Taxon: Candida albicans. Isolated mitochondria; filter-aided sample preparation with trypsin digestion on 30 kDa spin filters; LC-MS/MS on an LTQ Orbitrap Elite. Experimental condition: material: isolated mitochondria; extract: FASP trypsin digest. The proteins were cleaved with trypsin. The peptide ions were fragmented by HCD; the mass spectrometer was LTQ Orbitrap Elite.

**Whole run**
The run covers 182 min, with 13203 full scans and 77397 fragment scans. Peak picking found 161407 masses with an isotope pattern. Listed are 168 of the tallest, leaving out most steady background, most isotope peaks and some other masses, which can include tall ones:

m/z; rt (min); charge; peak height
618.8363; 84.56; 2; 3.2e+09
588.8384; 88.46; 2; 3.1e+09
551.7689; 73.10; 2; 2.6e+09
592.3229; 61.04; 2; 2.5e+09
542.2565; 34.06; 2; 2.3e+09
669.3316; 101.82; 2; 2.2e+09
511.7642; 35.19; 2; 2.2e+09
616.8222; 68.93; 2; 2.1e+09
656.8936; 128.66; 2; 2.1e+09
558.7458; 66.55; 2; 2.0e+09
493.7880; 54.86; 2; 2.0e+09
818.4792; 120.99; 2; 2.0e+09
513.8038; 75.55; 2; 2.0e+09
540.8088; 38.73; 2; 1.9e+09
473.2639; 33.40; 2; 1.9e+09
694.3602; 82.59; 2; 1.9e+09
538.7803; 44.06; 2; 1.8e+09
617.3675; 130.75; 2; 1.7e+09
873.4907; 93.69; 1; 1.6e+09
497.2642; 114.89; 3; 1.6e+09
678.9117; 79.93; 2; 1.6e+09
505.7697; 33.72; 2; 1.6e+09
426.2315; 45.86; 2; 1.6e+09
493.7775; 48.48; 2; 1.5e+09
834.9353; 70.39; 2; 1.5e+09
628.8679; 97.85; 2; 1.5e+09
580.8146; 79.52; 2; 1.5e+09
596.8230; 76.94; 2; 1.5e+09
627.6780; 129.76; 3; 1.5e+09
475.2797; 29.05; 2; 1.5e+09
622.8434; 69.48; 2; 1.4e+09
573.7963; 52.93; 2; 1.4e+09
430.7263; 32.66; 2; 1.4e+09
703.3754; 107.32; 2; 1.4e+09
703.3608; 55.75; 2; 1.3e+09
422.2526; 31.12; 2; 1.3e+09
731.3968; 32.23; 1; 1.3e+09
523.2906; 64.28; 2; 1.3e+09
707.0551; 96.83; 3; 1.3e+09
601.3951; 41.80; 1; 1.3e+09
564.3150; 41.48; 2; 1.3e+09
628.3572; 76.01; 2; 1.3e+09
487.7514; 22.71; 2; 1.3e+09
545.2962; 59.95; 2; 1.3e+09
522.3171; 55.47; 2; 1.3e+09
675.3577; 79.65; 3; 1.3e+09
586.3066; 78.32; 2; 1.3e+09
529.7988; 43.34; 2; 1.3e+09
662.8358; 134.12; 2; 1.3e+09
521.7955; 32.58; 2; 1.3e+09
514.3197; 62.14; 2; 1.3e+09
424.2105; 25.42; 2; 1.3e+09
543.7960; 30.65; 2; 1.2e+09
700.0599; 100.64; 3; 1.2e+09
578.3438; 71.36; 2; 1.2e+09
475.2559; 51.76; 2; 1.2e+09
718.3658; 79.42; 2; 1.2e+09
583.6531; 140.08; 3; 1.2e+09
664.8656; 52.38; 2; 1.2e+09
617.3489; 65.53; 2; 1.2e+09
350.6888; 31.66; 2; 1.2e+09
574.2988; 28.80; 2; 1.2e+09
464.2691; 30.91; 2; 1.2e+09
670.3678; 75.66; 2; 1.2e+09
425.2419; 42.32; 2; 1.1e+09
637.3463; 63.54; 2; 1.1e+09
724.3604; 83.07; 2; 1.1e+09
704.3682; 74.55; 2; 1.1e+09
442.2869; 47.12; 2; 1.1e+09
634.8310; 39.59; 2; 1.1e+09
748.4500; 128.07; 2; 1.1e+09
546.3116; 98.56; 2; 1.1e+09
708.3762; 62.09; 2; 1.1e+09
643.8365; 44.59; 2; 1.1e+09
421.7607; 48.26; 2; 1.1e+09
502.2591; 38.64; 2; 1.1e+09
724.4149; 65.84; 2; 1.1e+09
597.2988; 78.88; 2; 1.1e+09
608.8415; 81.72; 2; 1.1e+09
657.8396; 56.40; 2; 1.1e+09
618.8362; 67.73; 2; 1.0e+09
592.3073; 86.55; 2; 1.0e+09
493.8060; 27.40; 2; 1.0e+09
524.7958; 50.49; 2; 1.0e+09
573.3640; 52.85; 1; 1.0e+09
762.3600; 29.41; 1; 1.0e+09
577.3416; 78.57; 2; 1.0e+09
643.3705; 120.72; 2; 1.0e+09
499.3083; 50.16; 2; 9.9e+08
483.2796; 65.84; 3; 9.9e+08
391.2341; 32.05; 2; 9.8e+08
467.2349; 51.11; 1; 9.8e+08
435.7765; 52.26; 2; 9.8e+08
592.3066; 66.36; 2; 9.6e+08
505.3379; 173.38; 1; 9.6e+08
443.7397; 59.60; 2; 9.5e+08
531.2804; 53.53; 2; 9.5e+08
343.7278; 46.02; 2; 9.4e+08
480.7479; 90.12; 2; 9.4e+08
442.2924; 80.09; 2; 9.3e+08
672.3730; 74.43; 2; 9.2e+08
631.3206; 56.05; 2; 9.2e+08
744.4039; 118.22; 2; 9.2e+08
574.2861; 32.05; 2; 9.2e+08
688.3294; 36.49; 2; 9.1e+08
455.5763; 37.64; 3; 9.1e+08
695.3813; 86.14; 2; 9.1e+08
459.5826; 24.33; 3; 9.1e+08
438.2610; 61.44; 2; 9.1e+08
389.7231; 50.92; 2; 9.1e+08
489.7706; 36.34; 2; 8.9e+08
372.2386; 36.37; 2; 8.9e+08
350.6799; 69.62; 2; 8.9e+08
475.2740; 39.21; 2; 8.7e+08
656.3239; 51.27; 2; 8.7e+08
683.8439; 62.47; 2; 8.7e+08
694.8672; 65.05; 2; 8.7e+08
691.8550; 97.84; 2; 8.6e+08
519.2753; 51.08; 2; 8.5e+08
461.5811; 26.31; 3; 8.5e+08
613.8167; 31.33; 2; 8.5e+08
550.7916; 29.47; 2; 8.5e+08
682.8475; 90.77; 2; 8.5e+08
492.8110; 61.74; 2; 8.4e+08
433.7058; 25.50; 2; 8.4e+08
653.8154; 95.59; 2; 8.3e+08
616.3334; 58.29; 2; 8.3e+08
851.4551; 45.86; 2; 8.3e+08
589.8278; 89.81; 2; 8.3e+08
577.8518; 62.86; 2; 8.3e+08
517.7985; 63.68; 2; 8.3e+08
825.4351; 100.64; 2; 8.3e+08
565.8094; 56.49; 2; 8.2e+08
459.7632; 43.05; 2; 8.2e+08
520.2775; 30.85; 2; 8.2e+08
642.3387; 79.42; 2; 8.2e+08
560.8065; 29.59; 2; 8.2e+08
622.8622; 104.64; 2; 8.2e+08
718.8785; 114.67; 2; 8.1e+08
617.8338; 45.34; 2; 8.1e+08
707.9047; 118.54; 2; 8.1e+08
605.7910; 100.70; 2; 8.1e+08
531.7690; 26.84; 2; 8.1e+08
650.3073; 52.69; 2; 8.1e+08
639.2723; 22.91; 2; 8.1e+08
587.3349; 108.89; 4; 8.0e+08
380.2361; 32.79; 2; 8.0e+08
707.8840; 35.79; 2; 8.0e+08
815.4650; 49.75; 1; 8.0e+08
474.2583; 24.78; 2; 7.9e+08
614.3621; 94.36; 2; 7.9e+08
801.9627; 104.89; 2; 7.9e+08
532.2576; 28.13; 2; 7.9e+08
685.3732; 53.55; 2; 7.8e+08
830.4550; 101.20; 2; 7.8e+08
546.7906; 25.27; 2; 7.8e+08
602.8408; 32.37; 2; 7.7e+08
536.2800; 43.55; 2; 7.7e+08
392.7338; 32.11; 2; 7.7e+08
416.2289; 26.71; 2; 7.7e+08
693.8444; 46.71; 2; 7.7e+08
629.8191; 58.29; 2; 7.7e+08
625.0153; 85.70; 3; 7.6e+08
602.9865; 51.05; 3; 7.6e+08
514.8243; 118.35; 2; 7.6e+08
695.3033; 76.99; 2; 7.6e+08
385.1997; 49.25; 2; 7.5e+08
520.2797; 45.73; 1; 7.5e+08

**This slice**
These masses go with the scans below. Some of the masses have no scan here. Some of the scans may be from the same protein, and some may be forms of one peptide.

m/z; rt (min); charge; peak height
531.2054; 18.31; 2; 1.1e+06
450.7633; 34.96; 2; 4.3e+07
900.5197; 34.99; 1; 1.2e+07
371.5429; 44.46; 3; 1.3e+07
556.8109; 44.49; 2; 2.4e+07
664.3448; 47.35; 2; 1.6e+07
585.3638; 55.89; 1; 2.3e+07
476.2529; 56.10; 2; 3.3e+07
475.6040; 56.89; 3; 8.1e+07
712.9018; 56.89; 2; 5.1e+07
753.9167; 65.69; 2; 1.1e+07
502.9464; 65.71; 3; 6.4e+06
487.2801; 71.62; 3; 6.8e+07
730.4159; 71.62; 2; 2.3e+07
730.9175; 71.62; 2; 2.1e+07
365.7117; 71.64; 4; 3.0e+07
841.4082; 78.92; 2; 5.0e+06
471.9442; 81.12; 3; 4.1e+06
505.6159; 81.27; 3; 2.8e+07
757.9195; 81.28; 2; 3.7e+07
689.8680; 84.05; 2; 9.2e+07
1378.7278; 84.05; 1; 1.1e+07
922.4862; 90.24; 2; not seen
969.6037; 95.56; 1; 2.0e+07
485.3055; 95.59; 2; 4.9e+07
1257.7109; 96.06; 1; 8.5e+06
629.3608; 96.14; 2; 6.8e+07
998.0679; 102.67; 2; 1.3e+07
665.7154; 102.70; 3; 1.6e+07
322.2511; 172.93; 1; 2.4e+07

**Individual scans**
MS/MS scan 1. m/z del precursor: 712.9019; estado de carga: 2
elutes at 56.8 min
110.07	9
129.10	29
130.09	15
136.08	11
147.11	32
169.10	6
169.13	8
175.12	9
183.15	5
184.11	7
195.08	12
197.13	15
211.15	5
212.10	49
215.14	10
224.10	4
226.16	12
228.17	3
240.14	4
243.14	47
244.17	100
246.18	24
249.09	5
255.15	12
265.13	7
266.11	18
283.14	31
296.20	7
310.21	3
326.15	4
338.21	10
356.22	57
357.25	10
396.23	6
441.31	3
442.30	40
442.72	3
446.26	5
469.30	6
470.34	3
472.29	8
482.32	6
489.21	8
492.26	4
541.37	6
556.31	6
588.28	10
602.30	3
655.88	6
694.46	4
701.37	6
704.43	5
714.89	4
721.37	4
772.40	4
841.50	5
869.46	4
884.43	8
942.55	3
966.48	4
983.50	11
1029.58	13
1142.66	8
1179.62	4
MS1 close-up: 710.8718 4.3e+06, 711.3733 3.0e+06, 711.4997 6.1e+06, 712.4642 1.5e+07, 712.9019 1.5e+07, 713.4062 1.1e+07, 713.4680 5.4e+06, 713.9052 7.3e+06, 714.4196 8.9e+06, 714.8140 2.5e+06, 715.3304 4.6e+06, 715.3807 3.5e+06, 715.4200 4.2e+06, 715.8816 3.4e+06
Top hit: NPAISTHYVPVVK (confident, 99%)
Labelled peaks: 110.07 H immonium; 129.10 y1-H2O; 130.09 y1-NH3; 136.08 Y immonium; 147.11 y1; 169.10 int PA; 169.13 int VP-CO; 184.11 a2; 195.08 b2-NH3; 197.13 int VP; 212.10 b2; 228.17 y2-H2O; 246.18 y2; 255.15 a3; 265.13 b3-H2O; 266.11 b3-NH3; 283.14 b3; 296.20 int VPV; 326.15 int STH; 396.23 b4; 442.30 y4; 442.72 b8++; 489.21 int STHY; 492.26 b9++; 541.37 y5; 655.88 y12++; 721.37 b7; 841.50 y7; 884.43 b8; 942.55 y8; 966.48 b9-NH3; 983.50 b9; 1029.58 y9; 1142.66 y10; 1179.62 b11

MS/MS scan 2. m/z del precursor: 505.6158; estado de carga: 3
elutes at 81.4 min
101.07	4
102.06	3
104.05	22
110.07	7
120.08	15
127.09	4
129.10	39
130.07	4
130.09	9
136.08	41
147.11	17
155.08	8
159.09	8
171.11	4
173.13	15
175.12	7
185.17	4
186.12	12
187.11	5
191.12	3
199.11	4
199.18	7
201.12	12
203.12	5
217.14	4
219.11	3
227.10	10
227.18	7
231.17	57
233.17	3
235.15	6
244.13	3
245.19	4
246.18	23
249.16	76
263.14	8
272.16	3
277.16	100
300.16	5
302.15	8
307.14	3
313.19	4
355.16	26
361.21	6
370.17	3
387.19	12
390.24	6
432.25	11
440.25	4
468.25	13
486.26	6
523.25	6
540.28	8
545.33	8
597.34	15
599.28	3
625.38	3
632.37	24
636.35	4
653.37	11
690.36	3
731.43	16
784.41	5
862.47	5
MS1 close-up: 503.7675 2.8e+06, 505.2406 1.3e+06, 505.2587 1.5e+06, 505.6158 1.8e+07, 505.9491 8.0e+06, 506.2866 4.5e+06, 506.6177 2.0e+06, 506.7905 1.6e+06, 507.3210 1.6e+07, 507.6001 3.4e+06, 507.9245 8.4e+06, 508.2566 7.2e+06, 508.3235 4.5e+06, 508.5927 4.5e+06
Top hit: GKPEQIMVSLADVK (confident, 99%)
Labelled peaks: 101.07 Q immonium; 102.06 E immonium; 104.05 M immonium; 129.10 y1-H2O; 130.09 y1-NH3; 147.11 y1; 186.12 b2; 246.18 y2; 272.16 int SLA; 355.16 int PEQ; 361.21 y3; 387.19 int SLAD; 432.25 y4; 468.25 int PEQI; 523.25 b5-NH3; 540.28 b5; 545.33 y5; 625.38 a6; 632.37 y6; 653.37 b6; 731.43 y7; 784.41 b7; 862.47 y8

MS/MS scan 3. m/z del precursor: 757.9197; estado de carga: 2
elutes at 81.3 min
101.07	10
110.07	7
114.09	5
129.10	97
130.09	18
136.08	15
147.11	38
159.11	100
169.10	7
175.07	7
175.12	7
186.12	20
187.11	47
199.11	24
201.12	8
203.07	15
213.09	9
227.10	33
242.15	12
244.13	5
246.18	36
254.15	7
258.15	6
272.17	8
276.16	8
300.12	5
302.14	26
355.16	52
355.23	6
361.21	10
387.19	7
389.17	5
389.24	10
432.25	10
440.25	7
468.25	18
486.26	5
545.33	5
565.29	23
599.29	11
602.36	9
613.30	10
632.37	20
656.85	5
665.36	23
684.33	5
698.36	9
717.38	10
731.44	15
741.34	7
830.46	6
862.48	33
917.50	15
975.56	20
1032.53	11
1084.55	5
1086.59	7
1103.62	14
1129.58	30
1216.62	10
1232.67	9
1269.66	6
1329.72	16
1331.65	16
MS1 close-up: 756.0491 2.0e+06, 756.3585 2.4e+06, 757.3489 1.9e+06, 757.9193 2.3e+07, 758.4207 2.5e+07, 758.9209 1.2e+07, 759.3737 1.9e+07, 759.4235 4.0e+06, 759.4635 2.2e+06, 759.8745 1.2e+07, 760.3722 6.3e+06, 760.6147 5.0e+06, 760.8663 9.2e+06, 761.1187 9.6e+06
Same neutral mass as scan 2, in a different charge state and at about the same time. Shared peaks include scan 2's y1, y2, y3, y4, y5, y6, y7 and y8.
Top hit: GKPEQIMVSLADVK (confident, 99%)
Labelled peaks: 101.07 Q immonium; 129.10 y1-H2O; 130.09 y1-NH3; 147.11 y1; 169.10 b2-NH3; 186.12 b2; 246.18 y2; 355.16 int PEQ; 361.21 y3; 387.19 int SLAD; 432.25 y4; 468.25 int PEQI; 545.33 y5; 599.29 int PEQIM; 632.37 y6; 656.85 y12-NH3++; 665.36 y12++; 698.36 int PEQIMV; 731.44 y7; 862.48 y8; 975.56 y9; 1086.59 y10-NH3; 1103.62 y10; 1232.67 y11; 1269.66 b12; 1329.72 y12

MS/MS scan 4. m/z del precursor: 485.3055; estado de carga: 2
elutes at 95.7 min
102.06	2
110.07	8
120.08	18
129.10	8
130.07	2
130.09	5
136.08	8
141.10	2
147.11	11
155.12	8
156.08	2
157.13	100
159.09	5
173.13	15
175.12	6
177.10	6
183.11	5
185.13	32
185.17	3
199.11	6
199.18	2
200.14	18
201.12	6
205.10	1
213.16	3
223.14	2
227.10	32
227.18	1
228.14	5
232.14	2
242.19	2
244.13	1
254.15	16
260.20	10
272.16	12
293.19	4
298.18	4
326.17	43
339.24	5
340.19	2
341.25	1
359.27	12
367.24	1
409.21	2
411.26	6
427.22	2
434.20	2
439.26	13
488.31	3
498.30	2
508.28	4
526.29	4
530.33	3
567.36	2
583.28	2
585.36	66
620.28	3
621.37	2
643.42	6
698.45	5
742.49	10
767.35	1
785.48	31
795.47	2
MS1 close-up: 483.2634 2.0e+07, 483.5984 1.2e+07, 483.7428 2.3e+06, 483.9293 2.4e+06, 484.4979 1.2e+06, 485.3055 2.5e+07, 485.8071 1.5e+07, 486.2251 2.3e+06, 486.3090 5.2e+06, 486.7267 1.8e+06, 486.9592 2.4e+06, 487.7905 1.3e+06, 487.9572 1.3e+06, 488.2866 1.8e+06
Top hit: ALSIPEVLK (confident, 99%)
Labelled peaks: 102.06 E immonium; 129.10 y1-H2O; 130.09 y1-NH3; 147.11 y1; 157.13 a2; 173.13 int LS-CO; 183.11 int LS-H2O; 185.13 b2; 185.17 int VL-CO; 199.11 int PE-CO; 201.12 int LS; 213.16 int VL; 227.10 int PE; 242.19 y2-H2O; 254.15 b3-H2O; 260.20 y2; 272.16 b3; 293.19 y5++; 298.18 int SIP; 326.17 int PEV; 340.19 int IPE; 359.27 y3; 367.24 b4-H2O; 411.26 int LSIP; 427.22 int SIPE; 439.26 int IPEV; 488.31 y4; 567.36 y5-H2O; 585.36 y5; 698.45 y6; 785.48 y7

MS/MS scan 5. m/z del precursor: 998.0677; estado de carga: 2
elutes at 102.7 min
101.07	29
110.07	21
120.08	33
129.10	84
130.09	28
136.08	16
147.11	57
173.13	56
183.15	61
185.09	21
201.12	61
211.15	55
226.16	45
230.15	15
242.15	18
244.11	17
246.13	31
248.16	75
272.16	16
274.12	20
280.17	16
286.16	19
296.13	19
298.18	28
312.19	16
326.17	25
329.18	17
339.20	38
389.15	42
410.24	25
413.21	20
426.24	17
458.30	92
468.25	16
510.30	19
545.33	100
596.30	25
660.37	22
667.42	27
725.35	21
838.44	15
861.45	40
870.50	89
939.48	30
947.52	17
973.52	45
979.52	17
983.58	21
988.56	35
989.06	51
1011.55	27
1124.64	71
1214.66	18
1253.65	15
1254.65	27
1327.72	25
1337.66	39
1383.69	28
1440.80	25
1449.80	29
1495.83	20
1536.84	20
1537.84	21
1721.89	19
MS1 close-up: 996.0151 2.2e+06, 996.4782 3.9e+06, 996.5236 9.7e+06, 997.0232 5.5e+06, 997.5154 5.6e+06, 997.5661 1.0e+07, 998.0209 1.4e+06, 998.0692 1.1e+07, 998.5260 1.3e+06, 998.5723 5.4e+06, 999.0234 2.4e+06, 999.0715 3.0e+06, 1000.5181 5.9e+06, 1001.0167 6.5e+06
Top hit: KPSIQLNTELPLDSPLTK selected as M+1 (confident, 99%)
Labelled peaks: 101.07 Q immonium; 129.10 y1-H2O; 130.09 y1-NH3; 147.11 y1; 173.13 int SI-CO; 183.15 int LP-CO; 185.09 int PS; 201.12 int SI; 211.15 int LP; 226.16 b2; 230.15 y2-H2O; 242.15 int IQ; 248.16 y2; 280.17 int PSI-H2O; 298.18 int PSI; 312.19 int PLT; 326.17 int PLD; 329.18 int SIQ; 413.21 int PLDS; 426.24 int PSIQ; 458.30 y4; 545.33 y5; 660.37 y6; 667.42 b6; 870.50 y8; 983.58 y9; 988.56 p-H2O++; 989.06 p-NH3++; 1011.55 b9; 1124.64 b10; 1327.72 y12; 1440.80 y13; 1449.80 b13; 1536.84 b14; 1537.84 b14 13C

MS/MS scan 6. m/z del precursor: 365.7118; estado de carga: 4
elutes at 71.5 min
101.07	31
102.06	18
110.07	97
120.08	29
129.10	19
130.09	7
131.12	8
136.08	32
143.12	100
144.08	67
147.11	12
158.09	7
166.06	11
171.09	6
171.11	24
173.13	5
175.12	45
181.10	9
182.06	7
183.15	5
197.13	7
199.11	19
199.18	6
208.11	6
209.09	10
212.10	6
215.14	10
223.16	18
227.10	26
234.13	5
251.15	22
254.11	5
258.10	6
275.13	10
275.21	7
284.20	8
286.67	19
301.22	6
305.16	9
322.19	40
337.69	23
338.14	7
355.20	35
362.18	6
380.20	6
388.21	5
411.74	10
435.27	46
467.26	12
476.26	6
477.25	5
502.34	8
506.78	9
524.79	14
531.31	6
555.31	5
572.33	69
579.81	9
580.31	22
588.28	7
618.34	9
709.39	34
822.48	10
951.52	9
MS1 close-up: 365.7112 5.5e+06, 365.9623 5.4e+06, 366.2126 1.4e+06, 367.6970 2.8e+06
Top hit: IGIQPEIHHIFR (confident, 99%)
Labelled peaks: 101.07 Q immonium; 102.06 E immonium; 110.07 H immonium; 120.08 F immonium; 143.12 a2; 158.09 y1-NH3; 171.11 b2; 175.12 y1; 199.11 int PE-CO; 209.09 int PE-H2O; 223.16 int IH-CO; 227.10 int PE; 251.15 int IH; 275.13 int HH; 284.20 b3; 286.67 y4++; 305.16 y2-NH3; 322.19 y2; 355.20 y5++; 362.18 int EIH-H2O; 380.20 int EIH; 388.21 int IHH; 411.74 y6++; 435.27 y3; 467.26 y7-H2O++; 476.26 y7++; 524.79 y8++; 555.31 y4-NH3; 572.33 y4; 579.81 y9-H2O++; 580.31 y9-NH3++; 709.39 y5; 822.48 y6; 951.52 y7

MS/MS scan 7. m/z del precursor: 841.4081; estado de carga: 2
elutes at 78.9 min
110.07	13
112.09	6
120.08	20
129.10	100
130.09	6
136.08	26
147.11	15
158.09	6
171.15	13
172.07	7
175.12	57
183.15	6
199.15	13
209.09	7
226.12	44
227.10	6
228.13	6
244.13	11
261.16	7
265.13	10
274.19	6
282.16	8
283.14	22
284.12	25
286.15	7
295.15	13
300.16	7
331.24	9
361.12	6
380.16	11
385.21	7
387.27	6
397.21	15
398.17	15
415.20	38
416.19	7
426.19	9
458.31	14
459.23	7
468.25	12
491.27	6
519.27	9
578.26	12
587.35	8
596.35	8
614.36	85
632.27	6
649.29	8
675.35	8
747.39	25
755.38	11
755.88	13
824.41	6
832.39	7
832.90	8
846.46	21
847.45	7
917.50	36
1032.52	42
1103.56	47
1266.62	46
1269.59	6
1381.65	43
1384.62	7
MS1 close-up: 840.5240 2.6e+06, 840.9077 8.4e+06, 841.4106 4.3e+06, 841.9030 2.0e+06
Top hit: GNKDYADAVC(+57.02)EAIVR selected as M+1 (confident, 99%)
Labelled peaks: 112.09 R-NH3 immonium; 136.08 Y immonium; 158.09 y1-NH3; 172.07 b2; 175.12 y1; 244.13 int KD; 274.19 y2; 282.16 b3-H2O; 283.14 b3-NH3; 300.16 b3; 387.27 y3; 398.17 b4-NH3; 415.20 b4; 458.31 y4; 578.26 b5; 587.35 y5; 632.27 b6-NH3; 649.29 b6; 747.39 y6; 755.38 y13++; 755.88 y13++ 13C; 832.39 p-NH3++; 846.46 y7; 917.50 y8; 1032.52 y9; 1103.56 y10; 1266.62 y11; 1381.65 y12

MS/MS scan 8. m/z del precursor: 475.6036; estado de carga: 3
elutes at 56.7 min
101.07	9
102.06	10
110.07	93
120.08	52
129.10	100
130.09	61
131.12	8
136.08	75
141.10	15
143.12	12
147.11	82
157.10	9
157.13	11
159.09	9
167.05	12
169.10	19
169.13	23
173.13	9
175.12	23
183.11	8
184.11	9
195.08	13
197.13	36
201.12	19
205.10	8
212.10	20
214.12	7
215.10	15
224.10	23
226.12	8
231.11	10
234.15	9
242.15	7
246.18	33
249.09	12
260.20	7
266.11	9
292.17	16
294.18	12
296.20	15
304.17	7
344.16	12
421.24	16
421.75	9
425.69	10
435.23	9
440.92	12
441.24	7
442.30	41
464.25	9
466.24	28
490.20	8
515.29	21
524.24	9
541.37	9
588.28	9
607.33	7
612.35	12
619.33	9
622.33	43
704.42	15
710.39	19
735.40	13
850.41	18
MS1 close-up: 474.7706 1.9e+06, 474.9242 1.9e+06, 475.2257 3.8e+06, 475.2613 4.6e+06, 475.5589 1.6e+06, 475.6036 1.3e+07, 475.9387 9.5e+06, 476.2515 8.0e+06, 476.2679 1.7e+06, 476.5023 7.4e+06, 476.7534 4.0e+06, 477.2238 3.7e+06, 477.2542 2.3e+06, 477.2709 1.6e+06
Same neutral mass as scan 1, in a different charge state and at about the same time. The peaks in common include scan 1's b2, y1, y2, y4 and y5.
Top hit: NPAISTHYVPVVK (confident, 99%)
Labelled peaks: 110.07 H immonium; 129.10 y1-H2O; 130.09 y1-NH3; 136.08 Y immonium; 147.11 y1; 173.13 y3++; 184.11 a2; 195.08 b2-NH3; 212.10 b2; 246.18 y2; 266.11 b3-NH3; 296.20 int VPV; 442.30 y4; 515.29 y9++; 541.37 y5

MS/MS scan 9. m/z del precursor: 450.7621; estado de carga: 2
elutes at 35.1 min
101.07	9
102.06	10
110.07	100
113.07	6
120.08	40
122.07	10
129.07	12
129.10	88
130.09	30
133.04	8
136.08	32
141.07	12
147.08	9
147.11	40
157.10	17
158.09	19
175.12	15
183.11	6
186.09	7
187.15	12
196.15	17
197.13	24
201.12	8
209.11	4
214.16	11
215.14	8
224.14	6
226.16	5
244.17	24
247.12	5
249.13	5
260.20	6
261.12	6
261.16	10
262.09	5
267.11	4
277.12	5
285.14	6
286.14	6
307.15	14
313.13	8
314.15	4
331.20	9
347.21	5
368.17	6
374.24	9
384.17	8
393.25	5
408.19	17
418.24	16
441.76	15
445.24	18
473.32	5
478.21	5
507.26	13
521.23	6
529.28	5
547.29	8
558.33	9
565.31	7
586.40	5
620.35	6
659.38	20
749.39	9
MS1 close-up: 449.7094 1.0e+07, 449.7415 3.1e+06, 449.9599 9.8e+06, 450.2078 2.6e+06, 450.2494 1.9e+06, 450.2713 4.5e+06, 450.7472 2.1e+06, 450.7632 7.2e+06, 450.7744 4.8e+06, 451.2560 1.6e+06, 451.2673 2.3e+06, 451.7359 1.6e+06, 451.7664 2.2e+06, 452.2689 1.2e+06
Top hit: QLTINSPK (confident, 99%)
Labelled peaks: 101.07 a1; 129.10 y1-H2O; 130.09 y1-NH3; 147.11 y1; 214.16 a2; 224.14 b2-H2O; 226.16 y2-H2O; 244.17 y2; 331.20 y3; 441.76 p-H2O++; 445.24 y4; 558.33 y5; 659.38 y6

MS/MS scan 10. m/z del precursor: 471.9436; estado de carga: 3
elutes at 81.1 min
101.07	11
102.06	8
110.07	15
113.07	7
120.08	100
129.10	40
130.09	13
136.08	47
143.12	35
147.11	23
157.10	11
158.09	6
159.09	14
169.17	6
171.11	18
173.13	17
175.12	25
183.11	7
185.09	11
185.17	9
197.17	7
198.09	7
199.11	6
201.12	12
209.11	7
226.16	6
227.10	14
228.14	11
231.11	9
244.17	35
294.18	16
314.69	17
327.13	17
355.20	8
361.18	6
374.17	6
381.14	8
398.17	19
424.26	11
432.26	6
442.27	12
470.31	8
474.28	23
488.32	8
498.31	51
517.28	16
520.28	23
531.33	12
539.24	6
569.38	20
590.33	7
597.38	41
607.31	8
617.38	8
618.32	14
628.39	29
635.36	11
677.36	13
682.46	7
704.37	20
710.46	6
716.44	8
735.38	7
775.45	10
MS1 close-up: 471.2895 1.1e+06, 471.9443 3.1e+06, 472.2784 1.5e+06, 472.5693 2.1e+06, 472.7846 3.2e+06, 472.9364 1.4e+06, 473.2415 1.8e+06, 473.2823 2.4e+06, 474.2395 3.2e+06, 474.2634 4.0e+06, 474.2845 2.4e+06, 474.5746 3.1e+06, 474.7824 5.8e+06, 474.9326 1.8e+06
Top hit: RLVEVLPSPEFK (confident, 99%)
Labelled peaks: 102.06 E immonium; 120.08 F immonium; 129.10 y1-H2O; 130.09 y1-NH3; 147.11 y1; 294.18 y2; 374.17 int PEF; 470.31 a4; 498.31 b4; 520.28 y4; 569.38 a5; 597.38 b5; 607.31 y5; 682.46 a6; 704.37 y6; 710.46 b6

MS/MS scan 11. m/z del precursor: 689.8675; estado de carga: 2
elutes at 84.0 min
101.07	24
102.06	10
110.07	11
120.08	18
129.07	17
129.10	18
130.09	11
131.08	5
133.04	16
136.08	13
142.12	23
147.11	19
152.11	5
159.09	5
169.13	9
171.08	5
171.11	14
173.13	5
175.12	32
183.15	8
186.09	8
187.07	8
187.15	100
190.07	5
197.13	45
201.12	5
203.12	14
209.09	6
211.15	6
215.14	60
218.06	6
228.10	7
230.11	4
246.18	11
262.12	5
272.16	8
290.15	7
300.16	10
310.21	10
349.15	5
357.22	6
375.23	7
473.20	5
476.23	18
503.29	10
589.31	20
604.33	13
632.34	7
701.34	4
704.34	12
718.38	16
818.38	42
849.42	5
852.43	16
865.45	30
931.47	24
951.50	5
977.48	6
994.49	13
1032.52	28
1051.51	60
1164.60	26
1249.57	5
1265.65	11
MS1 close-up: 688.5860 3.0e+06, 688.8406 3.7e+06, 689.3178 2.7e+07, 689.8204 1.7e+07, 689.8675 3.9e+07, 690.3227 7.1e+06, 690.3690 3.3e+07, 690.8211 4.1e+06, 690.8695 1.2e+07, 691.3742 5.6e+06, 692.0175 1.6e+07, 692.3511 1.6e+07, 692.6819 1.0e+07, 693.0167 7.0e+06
Top hit: ITLGEFNTQEVK (confident, 99%)
Labelled peaks: 101.07 Q immonium; 102.06 E immonium; 120.08 F immonium; 129.10 y1-H2O; 130.09 y1-NH3; 147.11 y1; 171.11 int LG; 187.07 int GE; 187.15 a2; 197.13 b2-H2O; 215.14 b2; 230.11 int TQ; 246.18 y2; 262.12 int FN; 272.16 int TLG; 300.16 int LGE; 310.21 b3-H2O; 357.22 y3-H2O; 375.23 y3; 473.20 int NTQE; 503.29 y4; 604.33 y5; 718.38 y6; 865.45 y7; 994.49 y8; 1051.51 y9; 1164.60 y10; 1265.65 y11
Looks chimeric with: GAGC(+57.02)TINDIWDR/2 at m/z 689.32, with 129.07 b2; 175.12 y1; 186.09 b3; 290.15 y2; 476.23 y3; 589.31 y4; 704.34 y5; 818.38 y6; 931.47 y7; 1032.52 y8; 1249.57 y10

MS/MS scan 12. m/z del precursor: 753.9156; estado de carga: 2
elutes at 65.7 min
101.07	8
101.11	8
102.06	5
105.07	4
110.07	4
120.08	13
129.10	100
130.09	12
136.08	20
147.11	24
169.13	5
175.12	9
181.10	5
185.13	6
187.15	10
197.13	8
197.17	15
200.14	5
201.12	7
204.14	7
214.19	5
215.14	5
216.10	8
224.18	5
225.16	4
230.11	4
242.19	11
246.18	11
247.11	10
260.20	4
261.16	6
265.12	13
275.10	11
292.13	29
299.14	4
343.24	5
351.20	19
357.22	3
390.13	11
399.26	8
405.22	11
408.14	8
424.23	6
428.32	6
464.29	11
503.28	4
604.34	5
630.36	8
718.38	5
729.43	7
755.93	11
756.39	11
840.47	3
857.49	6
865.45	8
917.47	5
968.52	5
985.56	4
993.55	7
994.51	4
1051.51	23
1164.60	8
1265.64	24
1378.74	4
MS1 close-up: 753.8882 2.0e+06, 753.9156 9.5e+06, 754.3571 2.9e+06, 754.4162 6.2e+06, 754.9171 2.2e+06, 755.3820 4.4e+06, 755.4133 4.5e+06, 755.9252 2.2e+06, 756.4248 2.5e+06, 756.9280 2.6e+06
Relative to scan 11, the neutral mass is about 128.10 Da heavier. Shared peaks include scan 11's y2, y4, y5, y6, y7, y9, y10 and y11. Shifted by that mass: scan 11's b2 to 343.24 (b3 here).
Top hit: KITLGEFNTQEVK (confident, 99%)
Labelled peaks: 101.07 Q immonium; 101.11 a1; 102.06 E immonium; 120.08 F immonium; 129.10 y1-H2O; 130.09 y1-NH3; 147.11 y1; 214.19 a2; 224.18 b2-H2O; 225.16 b2-NH3; 242.19 b2; 246.18 y2; 343.24 b3; 357.22 y3-H2O; 424.23 y7-H2O++; 503.28 y4; 604.34 y5; 718.38 y6; 865.45 y7; 1051.51 y9; 1164.60 y10; 1265.64 y11; 1378.74 y12

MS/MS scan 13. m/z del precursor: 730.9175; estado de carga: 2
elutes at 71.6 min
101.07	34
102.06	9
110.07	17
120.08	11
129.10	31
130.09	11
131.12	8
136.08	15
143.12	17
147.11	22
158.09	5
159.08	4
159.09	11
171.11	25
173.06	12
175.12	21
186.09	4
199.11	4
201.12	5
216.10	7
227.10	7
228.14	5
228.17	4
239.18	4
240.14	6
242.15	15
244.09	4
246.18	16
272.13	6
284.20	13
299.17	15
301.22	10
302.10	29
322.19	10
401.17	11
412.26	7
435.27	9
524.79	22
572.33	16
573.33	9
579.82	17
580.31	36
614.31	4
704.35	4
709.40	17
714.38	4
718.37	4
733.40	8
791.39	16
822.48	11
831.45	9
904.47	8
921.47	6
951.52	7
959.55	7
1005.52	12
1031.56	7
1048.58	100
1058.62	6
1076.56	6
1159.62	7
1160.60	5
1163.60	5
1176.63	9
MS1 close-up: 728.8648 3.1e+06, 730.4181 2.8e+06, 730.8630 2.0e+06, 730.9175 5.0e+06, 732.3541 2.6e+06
Top hit: IGIQPEIHHIFR selected as M+1 (confident, 99%)
Labelled peaks: 110.07 H immonium; 120.08 F immonium; 143.12 a2; 158.09 y1-NH3; 171.11 b2; 175.12 y1; 199.11 int PE-CO; 227.10 int PE; 242.15 int IQ; 284.20 b3; 299.17 int GIQ; 322.19 y2; 412.26 b4; 435.27 y3; 524.79 y8++; 572.33 y4; 579.82 y9-H2O++; 580.31 y9-NH3++; 614.31 int PEIHH; 709.40 y5; 822.48 y6; 951.52 y7; 1031.56 y8-NH3; 1048.58 y8; 1159.62 y9-NH3; 1176.63 y9

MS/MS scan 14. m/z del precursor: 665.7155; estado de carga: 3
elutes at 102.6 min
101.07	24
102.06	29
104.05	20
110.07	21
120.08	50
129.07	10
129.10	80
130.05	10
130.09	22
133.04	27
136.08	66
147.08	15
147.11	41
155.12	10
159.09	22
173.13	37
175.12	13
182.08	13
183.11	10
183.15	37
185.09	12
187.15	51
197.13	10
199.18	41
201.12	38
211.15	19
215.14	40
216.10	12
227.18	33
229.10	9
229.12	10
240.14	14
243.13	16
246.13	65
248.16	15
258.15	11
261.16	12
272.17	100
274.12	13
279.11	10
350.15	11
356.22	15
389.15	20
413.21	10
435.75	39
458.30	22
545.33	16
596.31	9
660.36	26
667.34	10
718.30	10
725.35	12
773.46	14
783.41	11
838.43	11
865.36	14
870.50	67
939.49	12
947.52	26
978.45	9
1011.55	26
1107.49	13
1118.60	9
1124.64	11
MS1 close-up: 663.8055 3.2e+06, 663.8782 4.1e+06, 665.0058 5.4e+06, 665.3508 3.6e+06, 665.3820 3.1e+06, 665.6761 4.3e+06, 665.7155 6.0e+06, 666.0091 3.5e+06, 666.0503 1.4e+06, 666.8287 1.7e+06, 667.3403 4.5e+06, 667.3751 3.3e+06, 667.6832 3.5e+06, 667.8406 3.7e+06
Top hit: KPSIQLNTELPLDSPLTK selected as M+1 (probable, 90%)
Labelled peaks: 101.07 Q immonium; 102.06 E immonium; 129.10 y1-H2O; 130.09 y1-NH3; 147.11 y1; 248.16 y2; 435.75 y8++; 458.30 y4; 545.33 y5; 660.36 y6; 870.50 y8; 1011.55 b9; 1124.64 b10

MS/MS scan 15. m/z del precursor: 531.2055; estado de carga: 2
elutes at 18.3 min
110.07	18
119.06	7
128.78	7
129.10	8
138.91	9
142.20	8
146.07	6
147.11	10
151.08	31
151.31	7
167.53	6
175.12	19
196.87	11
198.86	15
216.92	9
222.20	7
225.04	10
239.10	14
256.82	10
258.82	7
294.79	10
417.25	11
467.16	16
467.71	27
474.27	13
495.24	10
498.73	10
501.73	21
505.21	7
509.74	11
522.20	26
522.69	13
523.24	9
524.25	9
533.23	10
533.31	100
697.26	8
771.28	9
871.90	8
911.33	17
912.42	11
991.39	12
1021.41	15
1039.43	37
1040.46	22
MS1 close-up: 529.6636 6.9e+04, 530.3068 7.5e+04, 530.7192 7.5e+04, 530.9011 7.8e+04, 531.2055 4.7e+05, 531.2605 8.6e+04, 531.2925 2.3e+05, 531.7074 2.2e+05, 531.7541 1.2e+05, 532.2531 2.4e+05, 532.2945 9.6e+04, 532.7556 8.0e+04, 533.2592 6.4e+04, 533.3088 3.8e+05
Top hit: unknown

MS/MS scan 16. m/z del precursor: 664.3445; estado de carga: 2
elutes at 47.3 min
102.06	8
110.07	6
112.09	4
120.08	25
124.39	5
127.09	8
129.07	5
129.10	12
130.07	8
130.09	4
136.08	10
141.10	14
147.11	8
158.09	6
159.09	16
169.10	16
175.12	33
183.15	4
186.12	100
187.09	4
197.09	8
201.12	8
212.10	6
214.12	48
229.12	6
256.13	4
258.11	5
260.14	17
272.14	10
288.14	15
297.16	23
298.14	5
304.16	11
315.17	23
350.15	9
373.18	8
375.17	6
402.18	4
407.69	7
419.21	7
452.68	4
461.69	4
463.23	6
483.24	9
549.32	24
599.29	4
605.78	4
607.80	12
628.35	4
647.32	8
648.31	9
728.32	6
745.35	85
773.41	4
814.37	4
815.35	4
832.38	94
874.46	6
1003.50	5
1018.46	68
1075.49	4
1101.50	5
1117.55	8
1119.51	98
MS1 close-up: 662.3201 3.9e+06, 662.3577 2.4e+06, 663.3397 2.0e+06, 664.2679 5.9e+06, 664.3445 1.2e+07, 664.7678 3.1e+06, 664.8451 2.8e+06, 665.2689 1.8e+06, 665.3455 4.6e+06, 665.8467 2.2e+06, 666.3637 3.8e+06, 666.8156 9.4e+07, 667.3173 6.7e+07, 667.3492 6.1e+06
Top hit: LPNETFNHSLR (probable, 90%)
Labelled peaks: 102.06 E immonium; 110.07 H immonium; 112.09 R-NH3 immonium; 120.08 F immonium; 158.09 y1-NH3; 175.12 y1; 183.15 a2; 599.29 y10-NH3++; 607.80 y10++; 773.41 y6; 874.46 y7; 1003.50 y8; 1117.55 y9

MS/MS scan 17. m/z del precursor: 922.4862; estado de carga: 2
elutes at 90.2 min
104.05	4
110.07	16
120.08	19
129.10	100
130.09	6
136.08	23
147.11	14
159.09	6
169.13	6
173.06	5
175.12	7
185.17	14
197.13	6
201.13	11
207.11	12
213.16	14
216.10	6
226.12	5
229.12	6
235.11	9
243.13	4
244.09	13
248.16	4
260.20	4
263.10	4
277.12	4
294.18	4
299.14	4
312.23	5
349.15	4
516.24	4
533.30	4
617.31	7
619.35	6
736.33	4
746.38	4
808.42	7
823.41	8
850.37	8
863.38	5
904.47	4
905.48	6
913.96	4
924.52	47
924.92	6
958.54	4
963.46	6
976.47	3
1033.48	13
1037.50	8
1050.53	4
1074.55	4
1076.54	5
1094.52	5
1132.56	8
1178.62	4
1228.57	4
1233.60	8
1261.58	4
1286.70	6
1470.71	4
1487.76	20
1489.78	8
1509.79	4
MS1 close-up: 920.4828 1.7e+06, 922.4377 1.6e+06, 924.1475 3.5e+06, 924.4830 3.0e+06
Top hit: DLKPSNLLLNSNC(+57.02)DLK (confident, 99%)
Labelled peaks: 129.10 y1-H2O; 130.09 y1-NH3; 147.11 y1; 201.13 a2; 229.12 b2; 260.20 y2; 736.33 y6; 808.42 y14++; 850.37 y7; 963.46 y8; 1076.54 y9; 1487.76 y13

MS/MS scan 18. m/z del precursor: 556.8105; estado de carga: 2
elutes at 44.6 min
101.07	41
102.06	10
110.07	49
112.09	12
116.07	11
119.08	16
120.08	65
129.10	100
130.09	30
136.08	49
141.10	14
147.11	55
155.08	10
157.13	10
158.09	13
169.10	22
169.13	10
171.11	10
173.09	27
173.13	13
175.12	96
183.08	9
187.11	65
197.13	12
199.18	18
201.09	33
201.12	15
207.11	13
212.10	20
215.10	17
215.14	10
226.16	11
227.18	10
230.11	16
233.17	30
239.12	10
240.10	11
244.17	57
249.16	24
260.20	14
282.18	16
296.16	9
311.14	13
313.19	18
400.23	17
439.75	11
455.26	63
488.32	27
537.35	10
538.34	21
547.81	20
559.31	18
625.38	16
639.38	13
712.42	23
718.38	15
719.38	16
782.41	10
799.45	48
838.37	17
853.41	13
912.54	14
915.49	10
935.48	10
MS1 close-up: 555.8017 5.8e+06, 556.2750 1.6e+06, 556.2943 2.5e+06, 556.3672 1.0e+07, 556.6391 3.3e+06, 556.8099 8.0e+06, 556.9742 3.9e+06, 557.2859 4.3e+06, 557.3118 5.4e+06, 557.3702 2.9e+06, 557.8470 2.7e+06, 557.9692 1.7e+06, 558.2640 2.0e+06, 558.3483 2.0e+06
Top hit: DVQQAIPNPK selected as M+3 (confident, 99%)
Labelled peaks: 101.07 Q immonium; 129.10 y1-H2O; 130.09 y1-NH3; 147.11 y1; 187.11 a2; 215.10 b2; 226.16 y2-H2O; 244.17 y2; 455.26 y4; 639.38 y6

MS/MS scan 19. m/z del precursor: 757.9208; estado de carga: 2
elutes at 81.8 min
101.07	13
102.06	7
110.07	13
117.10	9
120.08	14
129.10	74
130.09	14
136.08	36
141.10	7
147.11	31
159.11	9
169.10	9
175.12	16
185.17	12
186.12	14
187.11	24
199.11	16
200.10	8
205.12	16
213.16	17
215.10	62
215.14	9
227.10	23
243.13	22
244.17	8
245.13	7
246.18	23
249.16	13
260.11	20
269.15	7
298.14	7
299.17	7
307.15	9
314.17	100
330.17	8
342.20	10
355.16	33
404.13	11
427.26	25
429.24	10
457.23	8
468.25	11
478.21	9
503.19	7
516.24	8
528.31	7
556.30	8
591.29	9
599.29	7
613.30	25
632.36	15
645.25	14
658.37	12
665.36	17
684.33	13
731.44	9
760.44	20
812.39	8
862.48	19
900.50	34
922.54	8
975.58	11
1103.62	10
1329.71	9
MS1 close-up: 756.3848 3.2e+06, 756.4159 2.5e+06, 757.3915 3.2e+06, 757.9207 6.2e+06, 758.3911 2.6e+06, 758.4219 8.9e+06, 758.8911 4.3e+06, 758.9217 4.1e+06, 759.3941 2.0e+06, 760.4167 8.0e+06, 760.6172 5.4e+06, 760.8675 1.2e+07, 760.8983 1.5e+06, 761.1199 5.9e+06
Same neutral mass as scan 2, in a different charge state and at about the same time. The peaks in common include that scan's b2, y1, y2, y6, y7 and y8.
Top hit: GKPEQIMVSLADVK (confident, 99%)
Labelled peaks: 101.07 Q immonium; 102.06 E immonium; 129.10 y1-H2O; 130.09 y1-NH3; 147.11 y1; 169.10 b2-NH3; 186.12 b2; 246.18 y2; 528.31 y5-NH3; 632.36 y6; 665.36 y12++; 731.44 y7; 862.48 y8; 1103.62 y10; 1329.71 y12

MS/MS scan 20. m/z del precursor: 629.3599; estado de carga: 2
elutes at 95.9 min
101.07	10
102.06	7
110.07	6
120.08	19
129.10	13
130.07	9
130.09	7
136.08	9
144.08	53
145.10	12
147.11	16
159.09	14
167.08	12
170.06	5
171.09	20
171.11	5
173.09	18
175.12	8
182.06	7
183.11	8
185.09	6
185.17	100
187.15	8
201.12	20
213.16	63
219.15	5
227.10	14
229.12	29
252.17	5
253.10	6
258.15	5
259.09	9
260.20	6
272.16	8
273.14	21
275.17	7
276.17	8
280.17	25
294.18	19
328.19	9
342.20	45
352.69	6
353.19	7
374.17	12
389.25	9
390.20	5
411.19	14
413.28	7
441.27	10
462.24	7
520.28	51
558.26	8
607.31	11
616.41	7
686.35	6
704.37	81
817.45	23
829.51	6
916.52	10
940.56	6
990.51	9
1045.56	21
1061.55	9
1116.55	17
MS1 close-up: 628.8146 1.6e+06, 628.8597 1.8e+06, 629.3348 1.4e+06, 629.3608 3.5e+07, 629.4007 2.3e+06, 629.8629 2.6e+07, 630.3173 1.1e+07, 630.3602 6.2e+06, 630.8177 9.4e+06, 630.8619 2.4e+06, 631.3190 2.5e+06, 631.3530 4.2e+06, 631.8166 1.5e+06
Against scan 10, the neutral mass is about 156.10 Da lighter. The peaks in common include scan 10's y1, y2, y4, y5 and y6. Shifted by that mass: scan 10's b4 to 342.20 (b3 here), b5 to 441.27 (b4 here).
Top hit: LVEVLPSPEFK (confident, 99%)
Labelled peaks: 102.06 E immonium; 120.08 F immonium; 129.10 y1-H2O; 130.09 y1-NH3; 147.11 y1; 167.08 int PS-H2O; 185.09 int PS; 185.17 a2; 201.12 int VE-CO; 213.16 b2; 227.10 int PE; 229.12 int VE; 294.18 y2; 328.19 int VEV; 342.20 b3; 352.69 y6++; 374.17 int PEF; 411.19 int PSPE; 413.28 a4; 441.27 b4; 520.28 y4; 558.26 int PSPEF; 607.31 y5; 686.35 y6-H2O; 704.37 y6; 817.45 y7; 916.52 y8; 1045.56 y9

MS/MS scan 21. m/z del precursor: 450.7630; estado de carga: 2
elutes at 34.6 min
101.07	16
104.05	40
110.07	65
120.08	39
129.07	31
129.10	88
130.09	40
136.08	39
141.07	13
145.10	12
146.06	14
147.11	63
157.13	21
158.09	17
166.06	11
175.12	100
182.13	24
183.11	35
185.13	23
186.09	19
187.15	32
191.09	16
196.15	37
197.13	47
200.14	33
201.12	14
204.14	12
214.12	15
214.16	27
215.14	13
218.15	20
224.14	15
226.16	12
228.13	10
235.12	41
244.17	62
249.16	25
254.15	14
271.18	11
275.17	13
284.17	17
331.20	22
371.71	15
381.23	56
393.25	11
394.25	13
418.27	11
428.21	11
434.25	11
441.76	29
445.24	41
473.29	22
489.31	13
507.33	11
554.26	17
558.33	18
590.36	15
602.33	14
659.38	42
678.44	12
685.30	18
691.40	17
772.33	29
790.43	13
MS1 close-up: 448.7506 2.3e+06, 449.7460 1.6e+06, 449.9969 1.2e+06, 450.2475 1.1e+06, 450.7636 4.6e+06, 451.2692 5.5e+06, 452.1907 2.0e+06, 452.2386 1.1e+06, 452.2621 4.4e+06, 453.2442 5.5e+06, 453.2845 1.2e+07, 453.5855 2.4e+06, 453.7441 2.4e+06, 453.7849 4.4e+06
The same precursor as scan 9. Shared peaks include scan 9's y1, y2, y3, y4, y5 and y6.
Top hit: QLTINSPK (confident, 99%)
Labelled peaks: 101.07 a1; 129.10 y1-H2O; 130.09 y1-NH3; 147.11 y1; 214.12 y4-H2O++; 214.16 a2; 224.14 b2-H2O; 226.16 y2-H2O; 244.17 y2; 331.20 y3; 428.21 y4-NH3; 441.76 p-H2O++; 445.24 y4; 558.33 y5; 659.38 y6

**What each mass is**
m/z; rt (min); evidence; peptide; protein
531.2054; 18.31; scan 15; unlabelled; -
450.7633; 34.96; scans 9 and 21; QLTINSPK; CAALFM_C103600WA
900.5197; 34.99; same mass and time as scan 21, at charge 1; QLTINSPK; CAALFM_C103600WA
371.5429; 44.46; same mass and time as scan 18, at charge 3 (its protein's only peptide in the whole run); DVQQAIPNPK selected as M+3; cyanamide hydratase (Q5ALX7) (rests on one peptide)
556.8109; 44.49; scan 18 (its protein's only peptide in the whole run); DVQQAIPNPK selected as M+3; cyanamide hydratase (Q5ALX7) (rests on one peptide)
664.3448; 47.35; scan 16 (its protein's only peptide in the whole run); LPNETFNHSLR; cyanamide hydratase (Q5ALX7) (rests on one peptide)
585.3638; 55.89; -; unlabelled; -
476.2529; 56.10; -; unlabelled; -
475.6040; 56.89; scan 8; NPAISTHYVPVVK; CAALFM_C103600WA
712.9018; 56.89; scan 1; NPAISTHYVPVVK; CAALFM_C103600WA
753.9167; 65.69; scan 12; KITLGEFNTQEVK; CAALFM_C103600WA
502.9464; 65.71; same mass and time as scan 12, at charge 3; KITLGEFNTQEVK; CAALFM_C103600WA
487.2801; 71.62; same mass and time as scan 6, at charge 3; IGIQPEIHHIFR; CAALFM_C103600WA
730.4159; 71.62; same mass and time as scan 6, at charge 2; IGIQPEIHHIFR; CAALFM_C103600WA
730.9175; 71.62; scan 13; IGIQPEIHHIFR selected as M+1; CAALFM_C103600WA
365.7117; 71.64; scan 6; IGIQPEIHHIFR; CAALFM_C103600WA
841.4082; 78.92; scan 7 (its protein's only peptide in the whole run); GNKDYADAVC(+57.02)EAIVR selected as M+1; cyanamide hydratase (Q5ALX7) (rests on one peptide)
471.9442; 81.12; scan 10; RLVEVLPSPEFK; CAALFM_C103600WA
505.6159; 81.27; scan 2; GKPEQIMVSLADVK; CAALFM_C103600WA
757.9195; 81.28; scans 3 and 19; GKPEQIMVSLADVK; CAALFM_C103600WA
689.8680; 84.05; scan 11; ITLGEFNTQEVK; CAALFM_C103600WA
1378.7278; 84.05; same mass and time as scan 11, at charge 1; ITLGEFNTQEVK; CAALFM_C103600WA
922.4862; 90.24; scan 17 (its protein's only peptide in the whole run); DLKPSNLLLNSNC(+57.02)DLK; CEK1 (rests on one peptide)
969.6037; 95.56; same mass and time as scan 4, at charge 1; ALSIPEVLK; CAALFM_C103600WA
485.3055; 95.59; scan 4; ALSIPEVLK; CAALFM_C103600WA
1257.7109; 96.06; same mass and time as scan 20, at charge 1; LVEVLPSPEFK; CAALFM_C103600WA
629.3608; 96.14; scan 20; LVEVLPSPEFK; CAALFM_C103600WA
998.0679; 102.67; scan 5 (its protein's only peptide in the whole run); KPSIQLNTELPLDSPLTK selected as M+1; cyanamide hydratase (Q5ALX7) (rests on one peptide)
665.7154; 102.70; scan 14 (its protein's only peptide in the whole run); KPSIQLNTELPLDSPLTK selected as M+1; cyanamide hydratase (Q5ALX7) (rests on one peptide)
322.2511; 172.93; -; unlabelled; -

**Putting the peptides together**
- Scans 1, 2, 3, 4, 6, 8, 9, 10, 11, 12, 13, 19, 20 and 21: 9 peptides of Dolichyl-diphosphooligosaccharide--protein glycosyltransferase subunit delta (CAALFM_C103600WA, Q5AHZ2). These scans cover residues 32-52, 66-92, 102-110, 133-144 and 155-166 of its 275 residues.
- Scans 5, 7, 14, 16 and 18: 4 peptides of cyanamide hydratase (CAALFM_C201450CA, Q5ALX7). These scans cover residues 12-39, 49-59 and 123-137 of its 229 residues.